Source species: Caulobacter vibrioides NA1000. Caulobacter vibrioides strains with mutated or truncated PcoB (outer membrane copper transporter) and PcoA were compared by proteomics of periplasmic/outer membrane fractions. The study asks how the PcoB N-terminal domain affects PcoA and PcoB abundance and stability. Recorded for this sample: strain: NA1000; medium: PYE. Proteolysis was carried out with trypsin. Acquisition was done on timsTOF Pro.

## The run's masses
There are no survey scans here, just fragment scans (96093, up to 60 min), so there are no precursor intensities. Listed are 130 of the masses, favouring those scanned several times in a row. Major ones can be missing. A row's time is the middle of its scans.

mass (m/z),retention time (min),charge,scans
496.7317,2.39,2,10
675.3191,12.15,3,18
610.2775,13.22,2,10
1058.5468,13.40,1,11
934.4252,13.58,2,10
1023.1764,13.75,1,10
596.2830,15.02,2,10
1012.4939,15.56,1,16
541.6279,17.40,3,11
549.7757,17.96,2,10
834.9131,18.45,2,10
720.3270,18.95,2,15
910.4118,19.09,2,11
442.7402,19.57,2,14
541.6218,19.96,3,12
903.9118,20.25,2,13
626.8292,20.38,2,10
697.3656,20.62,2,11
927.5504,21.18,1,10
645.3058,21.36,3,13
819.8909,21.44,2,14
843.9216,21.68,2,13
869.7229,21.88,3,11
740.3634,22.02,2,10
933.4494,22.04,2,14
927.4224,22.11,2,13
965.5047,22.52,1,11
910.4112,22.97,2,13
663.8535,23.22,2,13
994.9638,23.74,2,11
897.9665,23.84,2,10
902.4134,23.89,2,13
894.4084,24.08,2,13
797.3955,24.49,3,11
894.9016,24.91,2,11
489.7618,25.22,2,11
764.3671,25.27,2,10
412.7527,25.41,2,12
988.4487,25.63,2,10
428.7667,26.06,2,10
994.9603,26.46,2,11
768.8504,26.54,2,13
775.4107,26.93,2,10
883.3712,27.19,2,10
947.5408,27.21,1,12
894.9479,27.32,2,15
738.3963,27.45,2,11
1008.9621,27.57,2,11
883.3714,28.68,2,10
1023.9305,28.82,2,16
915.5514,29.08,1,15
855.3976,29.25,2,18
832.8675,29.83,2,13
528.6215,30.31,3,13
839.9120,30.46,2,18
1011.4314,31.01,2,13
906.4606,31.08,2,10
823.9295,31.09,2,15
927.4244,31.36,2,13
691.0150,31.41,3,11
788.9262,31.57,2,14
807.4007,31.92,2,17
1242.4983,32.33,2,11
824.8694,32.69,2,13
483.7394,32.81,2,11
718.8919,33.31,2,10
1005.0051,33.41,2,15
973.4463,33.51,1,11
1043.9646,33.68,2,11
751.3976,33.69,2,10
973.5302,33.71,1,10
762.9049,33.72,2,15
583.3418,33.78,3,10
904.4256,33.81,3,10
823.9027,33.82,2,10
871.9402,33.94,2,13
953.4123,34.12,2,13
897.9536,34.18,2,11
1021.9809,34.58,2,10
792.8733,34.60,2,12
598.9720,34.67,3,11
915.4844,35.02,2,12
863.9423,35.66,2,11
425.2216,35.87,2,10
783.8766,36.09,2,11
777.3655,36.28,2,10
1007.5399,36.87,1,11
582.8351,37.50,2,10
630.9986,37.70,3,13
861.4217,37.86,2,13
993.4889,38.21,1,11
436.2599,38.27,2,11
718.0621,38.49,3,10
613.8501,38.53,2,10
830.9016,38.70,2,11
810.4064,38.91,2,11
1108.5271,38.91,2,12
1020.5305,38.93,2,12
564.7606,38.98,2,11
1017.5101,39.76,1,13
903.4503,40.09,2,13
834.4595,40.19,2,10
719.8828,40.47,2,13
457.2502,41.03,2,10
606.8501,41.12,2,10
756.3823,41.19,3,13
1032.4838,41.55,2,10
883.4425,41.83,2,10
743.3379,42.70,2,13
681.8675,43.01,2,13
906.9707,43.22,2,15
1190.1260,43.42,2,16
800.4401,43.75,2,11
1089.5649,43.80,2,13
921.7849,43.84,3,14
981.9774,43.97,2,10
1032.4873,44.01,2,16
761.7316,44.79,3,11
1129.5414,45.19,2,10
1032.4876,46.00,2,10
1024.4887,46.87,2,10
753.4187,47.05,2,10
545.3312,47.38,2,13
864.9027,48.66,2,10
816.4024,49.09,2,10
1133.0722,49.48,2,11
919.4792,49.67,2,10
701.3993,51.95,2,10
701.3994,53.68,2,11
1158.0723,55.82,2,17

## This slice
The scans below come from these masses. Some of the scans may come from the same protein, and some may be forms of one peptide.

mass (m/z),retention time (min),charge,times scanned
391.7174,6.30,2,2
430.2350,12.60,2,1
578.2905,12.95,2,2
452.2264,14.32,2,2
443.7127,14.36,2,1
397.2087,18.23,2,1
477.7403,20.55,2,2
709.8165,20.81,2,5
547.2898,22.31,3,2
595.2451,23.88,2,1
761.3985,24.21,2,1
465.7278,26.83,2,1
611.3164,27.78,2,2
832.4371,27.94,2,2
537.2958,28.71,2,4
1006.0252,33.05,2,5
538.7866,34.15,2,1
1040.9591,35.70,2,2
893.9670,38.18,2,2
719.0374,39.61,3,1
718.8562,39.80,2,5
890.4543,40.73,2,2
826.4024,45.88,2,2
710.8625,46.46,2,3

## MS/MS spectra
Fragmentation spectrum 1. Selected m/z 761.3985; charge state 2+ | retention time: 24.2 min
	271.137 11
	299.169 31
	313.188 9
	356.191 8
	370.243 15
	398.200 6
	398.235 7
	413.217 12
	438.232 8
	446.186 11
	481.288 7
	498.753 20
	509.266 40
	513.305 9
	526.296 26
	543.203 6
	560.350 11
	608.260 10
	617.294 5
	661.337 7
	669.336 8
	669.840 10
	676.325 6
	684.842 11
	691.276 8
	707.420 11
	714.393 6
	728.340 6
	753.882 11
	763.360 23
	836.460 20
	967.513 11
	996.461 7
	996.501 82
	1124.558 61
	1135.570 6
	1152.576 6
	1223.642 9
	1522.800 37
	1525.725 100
Marked peaks: 513.305 y5 | 996.501 y10 | 498.753 y10 2+ | 1124.558 y12 +GA | 1223.642 y13 +V | 669.336 y14 2+ +N | 299.169 b3 +LAN | 398.235 b4 +V | 526.296 b6 +GA | 438.232 b5-NH3 | 509.266 b6-NH3 | 370.243 a4 | 669.840 y14 2+ isotope
Best hit: LANVGAPDAEAAPTPK [probable, 90%]

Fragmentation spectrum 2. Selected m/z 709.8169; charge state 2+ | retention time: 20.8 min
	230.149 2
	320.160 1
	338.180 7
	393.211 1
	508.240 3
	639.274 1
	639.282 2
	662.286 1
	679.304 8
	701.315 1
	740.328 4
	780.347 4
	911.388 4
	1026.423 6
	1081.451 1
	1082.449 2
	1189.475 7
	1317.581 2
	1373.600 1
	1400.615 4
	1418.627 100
Marked peaks: 338.180 y2 +YR | 679.304 y5 +PED | 780.347 y6 +T | 911.388 y7 +M | 1026.423 y8 +D | 1189.475 y9 +Y | 1317.581 y10 +K | 230.149 b2 +TK | 393.211 b3 +Y | 508.240 b4 +D | 639.282 b5 +M | 740.328 b6 +T | 1081.451 b9 +PED | 662.286 y5-NH3 | 701.315 p-NH3 2+ | 1418.627 p
Best hit: TKYDMTPEDYR [confident, 99%]

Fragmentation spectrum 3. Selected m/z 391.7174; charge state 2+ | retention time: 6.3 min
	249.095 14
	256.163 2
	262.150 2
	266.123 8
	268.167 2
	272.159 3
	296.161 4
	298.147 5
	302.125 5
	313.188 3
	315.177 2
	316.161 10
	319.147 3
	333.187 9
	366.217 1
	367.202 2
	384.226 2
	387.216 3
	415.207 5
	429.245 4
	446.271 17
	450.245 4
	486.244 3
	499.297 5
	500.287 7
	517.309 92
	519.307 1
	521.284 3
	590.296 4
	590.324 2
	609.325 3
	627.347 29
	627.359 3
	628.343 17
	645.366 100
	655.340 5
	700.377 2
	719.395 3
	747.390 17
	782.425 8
Marked peaks: 262.150 y2 +SR | 333.187 y3 +A | 446.271 y4 +I | 517.309 y5 +A | 645.366 y6 +Q | 266.123 b2 +HQ | 450.245 b4 +AI | 521.284 b5 +A | 315.177 y3-H2O | 316.161 y3-NH3 | 429.245 y4-NH3 | 499.297 y5-H2O | 500.287 y5-NH3 | 627.359 y6-H2O | 628.343 y6-NH3 | 249.095 b2-NH3 | 319.147 b3-H2O | 590.296 b6-H2O | 782.425 p | 256.163 int AIA | 272.159 int IAS | 313.188 int QAI | 384.226 int QAIA
Best hit: HQAIASR [confident, 99%]

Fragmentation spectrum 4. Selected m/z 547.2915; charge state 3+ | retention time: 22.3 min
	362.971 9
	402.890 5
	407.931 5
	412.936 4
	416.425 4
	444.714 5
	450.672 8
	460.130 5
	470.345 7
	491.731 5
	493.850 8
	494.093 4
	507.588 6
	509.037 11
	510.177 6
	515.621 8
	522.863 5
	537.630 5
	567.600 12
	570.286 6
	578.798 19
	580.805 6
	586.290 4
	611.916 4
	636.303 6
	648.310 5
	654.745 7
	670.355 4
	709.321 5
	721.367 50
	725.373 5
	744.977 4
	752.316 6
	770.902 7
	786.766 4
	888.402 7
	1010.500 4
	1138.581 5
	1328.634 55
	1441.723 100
Marked peaks: 578.798 y10 2+ | 636.303 y11 2+ +D | 1328.634 y12 +G | 1441.723 y13 +I | 721.367 y13 2+ | 770.902 y14 2+ +V | 1138.581 y10-H2O | 570.286 y10-NH3 2+
Best hit: VVIGDGPQREELAEK [probable, 90%]

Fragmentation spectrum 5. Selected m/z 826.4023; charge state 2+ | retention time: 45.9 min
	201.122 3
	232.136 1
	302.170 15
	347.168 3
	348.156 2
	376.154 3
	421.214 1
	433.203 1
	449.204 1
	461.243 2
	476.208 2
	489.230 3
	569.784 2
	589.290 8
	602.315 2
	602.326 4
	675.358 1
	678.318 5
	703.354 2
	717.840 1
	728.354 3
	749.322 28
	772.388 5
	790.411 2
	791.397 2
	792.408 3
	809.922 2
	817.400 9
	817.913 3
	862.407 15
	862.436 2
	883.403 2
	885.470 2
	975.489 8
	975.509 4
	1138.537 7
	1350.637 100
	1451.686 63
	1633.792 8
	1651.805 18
Marked peaks: 347.168 y3 +DGR | 476.208 y4 +E | 589.290 y5 +L | 749.322 y6 +C[Carbamidomethyl] | 862.407 y7 +I | 975.489 y8 +L | 1138.537 y9 +Y | 569.784 y9 2+ | 1350.637 y11 +PD | 1451.686 y12 +T | 201.122 b2 +SI | 302.170 b3 +T | 790.411 b7 | 717.840 y12-NH3 2+ | 772.388 b7-H2O | 885.470 b8-H2O | 817.400 p-H2O 2+ | 489.230 int PDYL | 602.315 int PDYLI
Best hit: SITPDYLIC[Carbamidomethyl]LEDGR [confident, 99%]

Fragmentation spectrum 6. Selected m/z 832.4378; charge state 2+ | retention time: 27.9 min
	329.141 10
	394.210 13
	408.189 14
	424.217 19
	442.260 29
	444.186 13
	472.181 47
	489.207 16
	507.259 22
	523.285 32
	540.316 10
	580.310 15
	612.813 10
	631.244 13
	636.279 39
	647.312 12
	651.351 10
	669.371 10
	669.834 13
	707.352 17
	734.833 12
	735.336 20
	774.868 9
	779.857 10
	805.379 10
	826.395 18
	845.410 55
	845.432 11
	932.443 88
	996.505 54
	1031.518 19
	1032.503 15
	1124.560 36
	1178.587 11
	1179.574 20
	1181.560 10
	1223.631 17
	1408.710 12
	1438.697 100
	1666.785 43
Against scan 1, this peptide measures about 142.08 Da heavier. The peaks in common include that scan's y10, y12 and y13. Shifted by that mass: that scan's b4 to 540.316 (b6 here).
Marked peaks: 996.505 y10 | 1124.560 y12 +GA | 1223.631 y13 +V | 1408.710 y15 +AN | 540.316 b6 | 424.217 b5-NH3 | 523.285 b6-NH3 | 580.310 b7-NH3 | 651.351 b8-NH3
Best hit: AALANVGAPDAEAAPTPK [probable, 90%]

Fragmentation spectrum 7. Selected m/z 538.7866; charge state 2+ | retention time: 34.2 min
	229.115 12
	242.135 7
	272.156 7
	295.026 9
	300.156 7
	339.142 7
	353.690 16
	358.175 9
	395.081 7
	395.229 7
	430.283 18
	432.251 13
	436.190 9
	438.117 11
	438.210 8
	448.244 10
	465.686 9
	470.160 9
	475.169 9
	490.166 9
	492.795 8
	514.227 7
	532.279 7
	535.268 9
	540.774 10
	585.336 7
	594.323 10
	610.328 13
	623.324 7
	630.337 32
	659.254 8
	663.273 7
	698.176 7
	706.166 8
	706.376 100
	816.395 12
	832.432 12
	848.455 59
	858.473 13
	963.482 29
Marked peaks: 706.376 y6 | 353.690 y6 2+ | 848.455 y8 +AA | 963.482 y9 +D | 229.115 b2 +LD | 300.156 b3 +A | 272.156 a3
Best hit: LDAAPLSFDK [probable, 90%]

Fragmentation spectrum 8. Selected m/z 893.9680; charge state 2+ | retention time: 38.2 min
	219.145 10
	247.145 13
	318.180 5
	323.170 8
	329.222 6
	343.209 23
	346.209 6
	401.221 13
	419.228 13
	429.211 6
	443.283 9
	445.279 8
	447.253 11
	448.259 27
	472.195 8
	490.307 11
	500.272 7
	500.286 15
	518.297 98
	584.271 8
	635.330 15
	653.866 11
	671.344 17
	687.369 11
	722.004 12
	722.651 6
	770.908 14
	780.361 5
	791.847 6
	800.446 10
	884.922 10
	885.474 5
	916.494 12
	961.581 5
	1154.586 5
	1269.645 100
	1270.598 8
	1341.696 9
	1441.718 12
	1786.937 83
Marked peaks: 343.209 y3 +PAR | 687.369 y7 | 1269.645 y13 | 635.330 y13 2+ | 1441.718 y15 +TA | 770.908 y16 2+ +V | 247.145 b2 +VF | 346.209 b3 +V | 447.253 b4 +T | 518.297 b5 +A | 1154.586 y12-H2O | 500.286 b5-H2O | 219.145 a2 | 885.474 p-NH3 2+ | 1786.937 p | 419.228 int FVTA
Best hit: VFVTAPADADLASSVPAR [probable, 90%]

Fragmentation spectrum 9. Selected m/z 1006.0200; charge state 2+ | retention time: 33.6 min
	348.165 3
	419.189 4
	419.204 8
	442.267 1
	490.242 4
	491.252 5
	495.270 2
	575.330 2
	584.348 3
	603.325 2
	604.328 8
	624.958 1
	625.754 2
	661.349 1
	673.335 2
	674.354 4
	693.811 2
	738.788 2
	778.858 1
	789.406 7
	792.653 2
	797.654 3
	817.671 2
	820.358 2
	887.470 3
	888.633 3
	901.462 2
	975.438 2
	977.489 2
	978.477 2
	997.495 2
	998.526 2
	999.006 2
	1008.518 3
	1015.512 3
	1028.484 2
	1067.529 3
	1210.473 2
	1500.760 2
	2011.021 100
Marked peaks: 442.267 y4 | 584.348 y6 +AA | 1067.529 y11 | 348.165 b3 +[Gln->pyro-Glu]-QVH | 419.204 b4 +A | 490.242 b5 +A | 603.325 b6 +L | 674.354 b7 +A | 887.470 b9 +NV | 1015.512 b11 +GA | 978.477 y10-H2O | 575.330 a6 | 997.495 p-NH3 2+ | 2011.021 p
Best hit: [Gln->pyro-Glu]-QVHAALANVGAPDAEAAPTPK [confident, 99%]

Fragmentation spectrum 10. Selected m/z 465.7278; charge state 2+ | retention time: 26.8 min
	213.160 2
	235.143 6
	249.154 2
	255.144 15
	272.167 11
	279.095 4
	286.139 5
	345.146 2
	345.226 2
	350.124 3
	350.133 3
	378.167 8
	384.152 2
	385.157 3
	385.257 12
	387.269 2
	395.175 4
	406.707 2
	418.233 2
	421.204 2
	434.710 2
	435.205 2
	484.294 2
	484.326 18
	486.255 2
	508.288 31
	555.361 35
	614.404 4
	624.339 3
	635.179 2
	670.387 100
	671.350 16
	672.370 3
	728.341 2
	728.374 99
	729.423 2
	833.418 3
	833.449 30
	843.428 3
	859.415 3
Marked peaks: 345.226 y3 +LGR | 508.288 y4 +Y | 671.350 y5 +Y | 728.374 y6 +G | 859.415 y7 +M
Best hit: AMGYYLGR [confident, 99%]

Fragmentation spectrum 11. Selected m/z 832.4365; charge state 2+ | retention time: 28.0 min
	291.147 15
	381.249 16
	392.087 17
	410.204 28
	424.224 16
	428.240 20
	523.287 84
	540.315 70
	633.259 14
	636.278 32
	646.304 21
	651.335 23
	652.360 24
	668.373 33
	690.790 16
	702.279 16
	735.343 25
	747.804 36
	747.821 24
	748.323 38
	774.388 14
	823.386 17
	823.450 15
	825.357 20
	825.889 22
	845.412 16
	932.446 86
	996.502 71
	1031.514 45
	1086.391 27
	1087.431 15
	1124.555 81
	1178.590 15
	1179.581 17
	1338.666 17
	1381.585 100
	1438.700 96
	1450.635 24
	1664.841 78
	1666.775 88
Same precursor as scan 6 and at about the same time. The peaks in common include that scan's b6, y10 and y12.
Marked peaks: 996.502 y10 | 1124.555 y12 +GA | 540.315 b6 | 668.373 b8 +GA | 424.224 b5-NH3 | 523.287 b6-NH3 | 651.335 b8-NH3
Best hit: AALANVGAPDAEAAPTPK [possible, 60%]; alternatively other [possible, 40%]

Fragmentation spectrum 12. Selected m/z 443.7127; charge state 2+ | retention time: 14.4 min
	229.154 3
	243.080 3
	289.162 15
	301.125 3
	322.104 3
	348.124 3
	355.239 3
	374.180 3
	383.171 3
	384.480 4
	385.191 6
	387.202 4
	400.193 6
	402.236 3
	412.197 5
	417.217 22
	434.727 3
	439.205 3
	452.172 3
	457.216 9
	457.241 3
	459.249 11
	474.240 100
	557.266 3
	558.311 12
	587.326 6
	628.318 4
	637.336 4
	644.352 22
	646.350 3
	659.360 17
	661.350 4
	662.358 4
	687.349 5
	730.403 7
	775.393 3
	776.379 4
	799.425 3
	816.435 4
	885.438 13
Marked peaks: 289.162 y3 +GGR | 417.217 y4 +Q | 474.240 y5 +G | 587.326 y6 +L | 644.352 y7 +G | 775.393 y8 +M | 243.080 b2 +[Gln->pyro-Glu]-QM | 400.193 y4-NH3 | 457.216 y5-NH3
Best hit: [Gln->pyro-Glu]-QMGLGQGGR [confident, 99%]

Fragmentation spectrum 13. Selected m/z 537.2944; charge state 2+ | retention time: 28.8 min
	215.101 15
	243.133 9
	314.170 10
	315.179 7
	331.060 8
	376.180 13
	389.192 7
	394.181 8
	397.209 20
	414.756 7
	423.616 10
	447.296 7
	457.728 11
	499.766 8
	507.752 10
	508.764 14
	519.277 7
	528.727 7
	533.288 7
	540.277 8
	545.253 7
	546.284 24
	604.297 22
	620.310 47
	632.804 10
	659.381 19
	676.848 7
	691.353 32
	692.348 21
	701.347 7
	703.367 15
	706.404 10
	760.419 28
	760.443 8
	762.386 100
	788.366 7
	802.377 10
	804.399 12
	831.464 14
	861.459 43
Marked peaks: 546.284 y6 | 659.381 y7 +L | 760.419 y8 +T | 831.464 y9 +A | 243.133 b2 +EI | 314.170 b3 +A | 397.209 b4-H2O
Best hit: EIATLGGDIGK [probable, 90%]

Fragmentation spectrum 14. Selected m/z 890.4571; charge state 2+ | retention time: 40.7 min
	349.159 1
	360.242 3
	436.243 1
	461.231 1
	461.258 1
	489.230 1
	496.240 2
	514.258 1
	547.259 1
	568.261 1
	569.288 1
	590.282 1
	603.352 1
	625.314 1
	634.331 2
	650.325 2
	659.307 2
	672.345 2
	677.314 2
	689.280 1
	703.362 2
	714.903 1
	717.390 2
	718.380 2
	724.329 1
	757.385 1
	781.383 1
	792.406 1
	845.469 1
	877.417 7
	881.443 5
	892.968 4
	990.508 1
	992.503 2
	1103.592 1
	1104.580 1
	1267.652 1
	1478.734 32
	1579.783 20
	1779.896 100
Compared with scan 5, this peptide measures about 128.11 Da heavier. Moved by the same mass: scan 5's y5 to 717.390 (y6 here), y6 to 877.417 (y7 here), y7 to 990.508 (y8 here), y8 to 1103.592 (y9 here), y11 to 1478.734 (y12 here).
Marked peaks: 360.242 y3 +GRK | 717.390 y6 +LED | 877.417 y7 +C[Carbamidomethyl] | 990.508 y8 +I | 1103.592 y9 +L | 1478.734 y12 +PDY | 1579.783 y13 +T | 514.258 b5 | 677.314 b6 +Y | 625.314 y10-NH3 2+ | 781.383 y13-H2O 2+ | 496.240 b5-H2O | 659.307 b6-H2O | 881.443 p-H2O 2+ | 1779.896 p
Best hit: SITPDYLIC[Carbamidomethyl]LEDGRK [probable, 90%]

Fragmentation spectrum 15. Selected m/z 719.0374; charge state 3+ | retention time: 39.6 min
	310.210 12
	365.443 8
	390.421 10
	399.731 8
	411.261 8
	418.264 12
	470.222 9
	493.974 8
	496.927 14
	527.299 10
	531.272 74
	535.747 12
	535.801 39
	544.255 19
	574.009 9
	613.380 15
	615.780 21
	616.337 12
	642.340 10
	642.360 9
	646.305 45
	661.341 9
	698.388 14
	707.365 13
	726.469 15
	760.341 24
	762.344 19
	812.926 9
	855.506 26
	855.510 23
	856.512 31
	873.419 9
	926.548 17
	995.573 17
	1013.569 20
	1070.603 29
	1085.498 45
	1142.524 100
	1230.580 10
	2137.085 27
Marked peaks: 531.272 y4 | 646.305 y5 +D | 760.341 y6 +N | 873.419 y7 +L | 1085.498 y9 +PD | 1142.524 y10 +G | 613.380 b5 | 726.469 b6 +L | 855.510 b7 +E | 926.548 b8 +A | 1013.569 b9 +S | 1070.603 b10 +G | 535.801 b10 2+ | 698.388 b13 2+ +PDL | 812.926 b15 2+ +ND | 995.573 b9-H2O | 527.299 b10-NH3 2+ | 310.210 int PVL
Best hit: FLRPVLEASGPDLNDPMQR [confident, 99%]

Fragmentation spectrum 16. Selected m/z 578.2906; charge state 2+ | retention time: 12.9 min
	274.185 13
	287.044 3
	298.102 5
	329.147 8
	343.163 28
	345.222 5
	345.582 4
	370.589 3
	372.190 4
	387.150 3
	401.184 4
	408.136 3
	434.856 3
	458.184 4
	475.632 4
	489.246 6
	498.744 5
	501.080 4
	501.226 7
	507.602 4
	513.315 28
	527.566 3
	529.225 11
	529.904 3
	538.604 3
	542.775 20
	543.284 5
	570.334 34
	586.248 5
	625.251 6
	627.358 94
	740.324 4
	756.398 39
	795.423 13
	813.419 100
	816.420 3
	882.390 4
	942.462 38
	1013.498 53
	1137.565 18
Marked peaks: 274.185 y2 +VR | 345.222 y3 +A | 513.315 y5 +PA | 570.334 y6 +G | 627.358 y7 +G | 756.398 y8 +E | 813.419 y9 +G | 942.462 y10 +E | 1013.498 y11 +A | 542.775 y12 2+ +A | 343.163 b4 | 529.225 b6 +GE | 586.248 b7 +G | 740.324 b9 +GP | 882.390 b11 +AA | 795.423 y9-H2O | 498.744 y11-NH3 2+ | 625.251 b8-H2O | 501.226 a6 | 329.147 int AAEG | 387.150 int AEGE
Best hit: AAAEGEGGPAAVR [confident, 99%]

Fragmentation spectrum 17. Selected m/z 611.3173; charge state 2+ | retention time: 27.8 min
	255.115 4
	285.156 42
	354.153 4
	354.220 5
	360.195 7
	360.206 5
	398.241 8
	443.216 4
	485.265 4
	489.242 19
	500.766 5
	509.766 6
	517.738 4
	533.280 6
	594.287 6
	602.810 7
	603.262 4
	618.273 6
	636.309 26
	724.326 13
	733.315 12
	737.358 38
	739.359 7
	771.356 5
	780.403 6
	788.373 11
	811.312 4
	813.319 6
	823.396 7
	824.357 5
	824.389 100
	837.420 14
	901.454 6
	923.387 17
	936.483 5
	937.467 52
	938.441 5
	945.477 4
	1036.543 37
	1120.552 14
Marked peaks: 360.195 y3 +QGR | 489.242 y4 +E | 636.309 y5 +F | 737.358 y6 +T | 824.389 y7 +S | 937.467 y8 +L | 1036.543 y9 +V | 285.156 b3 +GQV | 398.241 b4 +L | 509.766 y9-H2O 2+
Best hit: GQVLSTFEQGR [confident, 99%]

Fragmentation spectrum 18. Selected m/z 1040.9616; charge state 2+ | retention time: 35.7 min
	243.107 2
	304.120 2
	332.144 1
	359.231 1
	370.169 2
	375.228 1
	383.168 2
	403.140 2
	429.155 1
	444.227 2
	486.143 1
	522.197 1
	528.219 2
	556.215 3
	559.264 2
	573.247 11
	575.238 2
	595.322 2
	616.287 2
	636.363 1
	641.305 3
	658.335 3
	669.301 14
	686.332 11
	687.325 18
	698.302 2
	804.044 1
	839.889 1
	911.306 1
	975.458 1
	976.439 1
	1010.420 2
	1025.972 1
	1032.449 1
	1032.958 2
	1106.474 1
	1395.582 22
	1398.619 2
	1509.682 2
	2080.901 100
Marked peaks: 1395.582 y12 | 698.302 y12 2+ | 839.889 y15 2+ +AVI | 243.107 b3 +ANG | 403.140 b4 +C[Carbamidomethyl] | 573.247 b6 +AV | 686.332 b7 +I | 1106.474 b10 +PC[Carbamidomethyl]Y | 556.215 b6-NH3 | 669.301 b7-NH3 | 658.335 a7 | 1032.449 p-NH3 2+ | 2080.901 p | 444.227 int C[Carbamidomethyl]AVI | 1032.958 p-NH3 2+ isotope
Best hit: ANGC[Carbamidomethyl]AVIPC[Carbamidomethyl]YEDEAGDLAR [probable, 90%]

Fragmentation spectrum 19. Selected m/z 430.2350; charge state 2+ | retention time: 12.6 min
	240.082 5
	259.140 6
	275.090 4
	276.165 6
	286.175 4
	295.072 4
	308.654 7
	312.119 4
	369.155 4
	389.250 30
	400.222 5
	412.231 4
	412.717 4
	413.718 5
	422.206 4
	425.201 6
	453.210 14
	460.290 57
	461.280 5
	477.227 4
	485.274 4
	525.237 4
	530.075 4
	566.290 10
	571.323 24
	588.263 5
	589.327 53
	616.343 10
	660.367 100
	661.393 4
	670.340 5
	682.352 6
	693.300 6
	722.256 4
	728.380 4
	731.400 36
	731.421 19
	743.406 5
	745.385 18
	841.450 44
Marked peaks: 276.165 y2 +TR | 389.250 y3 +L | 460.290 y4 +A | 589.327 y5 +E | 660.367 y6 +A | 731.400 y7 +A | 259.140 y2-NH3 | 571.323 y5-H2O | 453.210 b5-H2O | 566.290 b6-H2O | 286.175 int ALT
Best hit: QAAEALTR [confident, 99%]

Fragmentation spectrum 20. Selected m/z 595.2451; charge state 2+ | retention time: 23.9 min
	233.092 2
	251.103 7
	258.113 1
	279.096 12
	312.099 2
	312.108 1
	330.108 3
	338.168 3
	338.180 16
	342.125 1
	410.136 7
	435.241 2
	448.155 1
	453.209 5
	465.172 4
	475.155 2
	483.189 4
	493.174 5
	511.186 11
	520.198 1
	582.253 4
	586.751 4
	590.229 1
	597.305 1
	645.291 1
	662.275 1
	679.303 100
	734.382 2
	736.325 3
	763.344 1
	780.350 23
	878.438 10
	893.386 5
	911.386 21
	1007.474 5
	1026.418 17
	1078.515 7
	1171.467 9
Relative to scan 2, this peptide measures about 229.14 Da lighter. Shared peaks include scan 2's y2, y5, y6, y7 and y8. Shifted by that mass: scan 2's b4 to 279.096 (b2 here), b5 to 410.136 (b3 here), b6 to 511.186 (b4 here).
Marked peaks: 338.180 y2 +YR | 453.209 y3 +D | 582.253 y4 +E | 679.303 y5 +P | 780.350 y6 +T | 911.386 y7 +M | 1026.418 y8 +D | 279.096 b2 +YD | 410.136 b3 +M | 511.186 b4 +T | 662.275 y5-NH3 | 893.386 y7-H2O | 493.174 b4-H2O | 590.229 b5-H2O | 251.103 a2 | 483.189 a4
Best hit: YDMTPEDYR [confident, 99%]

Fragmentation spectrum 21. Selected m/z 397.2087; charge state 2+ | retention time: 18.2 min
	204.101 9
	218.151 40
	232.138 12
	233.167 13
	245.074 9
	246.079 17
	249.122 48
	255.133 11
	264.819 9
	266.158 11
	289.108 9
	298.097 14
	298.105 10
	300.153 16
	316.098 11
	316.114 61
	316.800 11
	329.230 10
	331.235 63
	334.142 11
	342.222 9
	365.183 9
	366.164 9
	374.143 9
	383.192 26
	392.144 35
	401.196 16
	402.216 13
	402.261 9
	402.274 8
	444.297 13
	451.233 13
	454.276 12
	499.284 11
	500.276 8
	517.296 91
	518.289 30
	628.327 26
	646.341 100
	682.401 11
Marked peaks: 218.151 y2 +AK | 331.235 y3 +I | 402.274 y4 +A | 517.296 y5 +D | 646.341 y6 +E | 392.144 b3 +FED | 499.284 y5-H2O | 500.276 y5-NH3 | 628.327 y6-H2O | 249.122 a2 | 298.105 int EDA-H2O | 300.153 int DAI | 316.114 int EDA
Best hit: FEDAIAK [confident, 99%]

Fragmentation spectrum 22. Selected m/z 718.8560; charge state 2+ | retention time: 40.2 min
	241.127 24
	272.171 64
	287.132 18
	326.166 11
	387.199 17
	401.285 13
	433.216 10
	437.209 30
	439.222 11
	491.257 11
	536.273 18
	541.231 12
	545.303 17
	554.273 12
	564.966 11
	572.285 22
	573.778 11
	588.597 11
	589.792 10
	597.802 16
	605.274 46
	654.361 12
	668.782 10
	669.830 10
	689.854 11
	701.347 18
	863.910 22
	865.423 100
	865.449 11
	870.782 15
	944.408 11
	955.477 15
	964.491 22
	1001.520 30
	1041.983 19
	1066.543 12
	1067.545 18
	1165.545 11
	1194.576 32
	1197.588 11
Marked peaks: 272.171 y2 +PR | 387.199 y3 +D | 605.274 y5 +M[Oxidation]A | 865.423 y7 +FL | 433.216 y7 2+ | 964.491 y8 +V | 1194.576 y10 +ET | 597.802 y10 2+ | 572.285 b5 | 1165.545 b10 | 654.361 y6-CH4SO | 701.347 b6-H2O
Best hit: EIETVFLM[Oxidation]ADPR [confident, 99%]

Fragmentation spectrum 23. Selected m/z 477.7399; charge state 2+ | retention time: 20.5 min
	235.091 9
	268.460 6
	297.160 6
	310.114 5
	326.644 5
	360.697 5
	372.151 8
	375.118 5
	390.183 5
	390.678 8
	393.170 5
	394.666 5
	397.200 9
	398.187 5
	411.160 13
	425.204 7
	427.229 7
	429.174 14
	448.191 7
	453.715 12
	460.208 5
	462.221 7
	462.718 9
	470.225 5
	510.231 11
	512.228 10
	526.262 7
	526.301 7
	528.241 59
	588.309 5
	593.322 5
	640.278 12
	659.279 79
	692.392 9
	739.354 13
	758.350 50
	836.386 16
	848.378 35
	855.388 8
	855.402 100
Marked peaks: none
Best hit: unassigned

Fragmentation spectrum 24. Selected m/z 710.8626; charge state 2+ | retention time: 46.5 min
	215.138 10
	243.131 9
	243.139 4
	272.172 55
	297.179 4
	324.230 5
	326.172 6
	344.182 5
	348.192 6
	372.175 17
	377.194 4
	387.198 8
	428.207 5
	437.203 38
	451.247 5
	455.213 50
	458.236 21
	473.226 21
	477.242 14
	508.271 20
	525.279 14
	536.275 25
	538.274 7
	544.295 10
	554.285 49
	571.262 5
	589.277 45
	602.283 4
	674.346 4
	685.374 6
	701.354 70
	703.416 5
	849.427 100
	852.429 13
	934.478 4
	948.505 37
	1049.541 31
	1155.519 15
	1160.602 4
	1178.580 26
Compared with scan 22, the neutral mass is about 15.99 Da lighter. Shared peaks include scan 22's y2 and y3. Shifted by that mass: scan 22's y5 to 589.277, y7 to 849.427, y8 to 948.505, y10 to 1178.580.
Marked peaks: 272.172 y2 +PR | 387.198 y3 +D | 458.236 y4 +A | 589.277 y5 +M | 849.427 y7 +FL | 948.505 y8 +V | 1049.541 y9 +T | 525.279 y9 2+ | 1178.580 y10 +E | 243.131 b2 +EI | 372.175 b3 +E | 473.226 b4 +T | 571.262 y5-H2O | 455.213 b4-H2O | 554.285 b5-H2O | 701.354 b6-H2O | 215.138 a2 | 344.182 a3 | 348.192 int TVF
Best hit: EIETVFLMADPR [confident, 99%]

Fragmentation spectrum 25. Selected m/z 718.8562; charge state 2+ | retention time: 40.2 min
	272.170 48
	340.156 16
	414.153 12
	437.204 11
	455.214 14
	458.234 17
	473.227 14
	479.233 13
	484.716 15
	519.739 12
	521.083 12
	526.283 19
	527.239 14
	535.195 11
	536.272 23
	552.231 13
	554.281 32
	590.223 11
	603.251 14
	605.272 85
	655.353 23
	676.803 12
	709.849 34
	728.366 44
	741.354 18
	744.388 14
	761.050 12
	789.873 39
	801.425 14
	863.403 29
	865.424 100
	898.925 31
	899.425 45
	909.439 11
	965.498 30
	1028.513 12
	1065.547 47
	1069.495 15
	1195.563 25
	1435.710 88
The same precursor as scan 22 and at about the same time. The peaks in common include that scan's y2, y5 and y7.
Marked peaks: 272.170 y2 +PR | 458.234 y4 +AD | 605.272 y5 +M[Oxidation] | 865.424 y7 +FL | 1065.547 y9 +TV | 473.227 b4 | 801.425 y7-CH4SO | 455.214 b4-H2O | 554.281 b5-H2O | 709.849 p-H2O 2+ | 479.233 int FLM[Oxidation]A
Best hit: EIETVFLM[Oxidation]ADPR [confident, 99%]

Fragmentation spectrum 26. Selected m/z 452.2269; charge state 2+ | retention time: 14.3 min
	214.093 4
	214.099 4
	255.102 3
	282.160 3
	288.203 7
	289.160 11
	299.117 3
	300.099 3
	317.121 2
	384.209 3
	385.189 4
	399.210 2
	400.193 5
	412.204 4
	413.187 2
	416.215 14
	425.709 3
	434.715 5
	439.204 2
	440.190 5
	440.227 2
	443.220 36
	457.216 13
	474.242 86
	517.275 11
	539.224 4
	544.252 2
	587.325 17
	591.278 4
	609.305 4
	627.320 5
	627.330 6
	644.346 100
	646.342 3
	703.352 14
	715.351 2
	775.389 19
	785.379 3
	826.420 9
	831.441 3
Against scan 12, the neutral mass is about 17.03 Da heavier. Recurring here: that scan's y3, y5, y6, y7 and y8.
Marked peaks: 289.160 y3 +GGR | 474.242 y5 +GQ | 587.325 y6 +L | 644.346 y7 +G | 775.389 y8 +M | 399.210 y4-H2O | 400.193 y4-NH3 | 457.216 y5-NH3 | 627.320 y7-NH3 | 299.117 b3-H2O | 300.099 b3-NH3 | 412.204 b4-H2O | 413.187 b4-NH3 | 443.220 p-H2O 2+
Best hit: QMGLGQGGR [confident, 99%]

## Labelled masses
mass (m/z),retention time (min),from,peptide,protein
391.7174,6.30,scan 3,HQAIASR,coaD
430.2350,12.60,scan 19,QAAEALTR,DNA-directed DNA polymerase (A0A0H3CCP5)
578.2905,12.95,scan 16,AAAEGEGGPAAVR,DNA-directed DNA polymerase (A0A0H3CCP5)
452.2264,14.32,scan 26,QMGLGQGGR,mucR2
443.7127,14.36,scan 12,[Gln->pyro-Glu]-QMGLGQGGR,mucR2
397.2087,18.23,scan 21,FEDAIAK,rpsT
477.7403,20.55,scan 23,unassigned,-
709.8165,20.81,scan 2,TKYDMTPEDYR,mucR2
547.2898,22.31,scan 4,VVIGDGPQREELAEK,GT1-family glycosyltransferase (A0A0H3CEZ7)
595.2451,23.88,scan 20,YDMTPEDYR,mucR2
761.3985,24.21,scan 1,LANVGAPDAEAAPTPK,mucR2
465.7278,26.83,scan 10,AMGYYLGR,DNA-directed DNA polymerase (A0A0H3CCP5)
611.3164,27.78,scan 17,GQVLSTFEQGR,NfeD-related membrane protease regulator (A0A0H3CD70)
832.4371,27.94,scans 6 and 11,AALANVGAPDAEAAPTPK,mucR2
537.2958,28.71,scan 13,EIATLGGDIGK,coaD
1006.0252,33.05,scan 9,[Gln->pyro-Glu]-QVHAALANVGAPDAEAAPTPK,mucR2
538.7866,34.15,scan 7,LDAAPLSFDK,fixG
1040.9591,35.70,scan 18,ANGC[Carbamidomethyl]AVIPC[Carbamidomethyl]YEDEAGDLAR,DNA-directed DNA polymerase (A0A0H3CCP5)
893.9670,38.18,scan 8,VFVTAPADADLASSVPAR,fixG
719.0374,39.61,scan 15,FLRPVLEASGPDLNDPMQR,NfeD-related membrane protease regulator (A0A0H3CD70)
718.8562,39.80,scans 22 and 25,EIETVFLM[Oxidation]ADPR,coaD
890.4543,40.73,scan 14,SITPDYLIC[Carbamidomethyl]LEDGRK,mucR2
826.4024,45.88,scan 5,SITPDYLIC[Carbamidomethyl]LEDGR,mucR2
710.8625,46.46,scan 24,EIETVFLMADPR,coaD

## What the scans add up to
- Scans 1, 2, 5, 6, 9, 12, 14, 20 and 26: 8 peptides of ROS/MUCR transcriptional regulator MucR2 (mucR2, A0A0H3C684). These scans cover residues 35-55, 64-78, 88-98 and 124-132 of its 139 residues. Scan 11 may belong here too.
- Scans 3, 13, 22, 24 and 25: 3 peptides of Phosphopantetheine adenylyltransferase (coaD, B8GVE7). These scans cover residues 114-132 and 136-146 of its 163 residues.
- Scans 7 and 8: 2 peptides of Polyferredoxin protein fixG (fixG, A0A0H3C861). These scans cover residues 160-169 and 455-472 of its 496 residues.
- Scans 10, 16, 18 and 19: 4 peptides of DNA-directed DNA polymerase (CCNA_03867, A0A0H3CCP5). These scans cover residues 99-106, 138-156 and 246-266 of its 350 residues.
- Scans 15 and 17: 2 peptides of NfeD-related membrane protease regulator (CCNA_03484, A0A0H3CD70). These scans cover residues 78-96 and 102-112 of its 154 residues.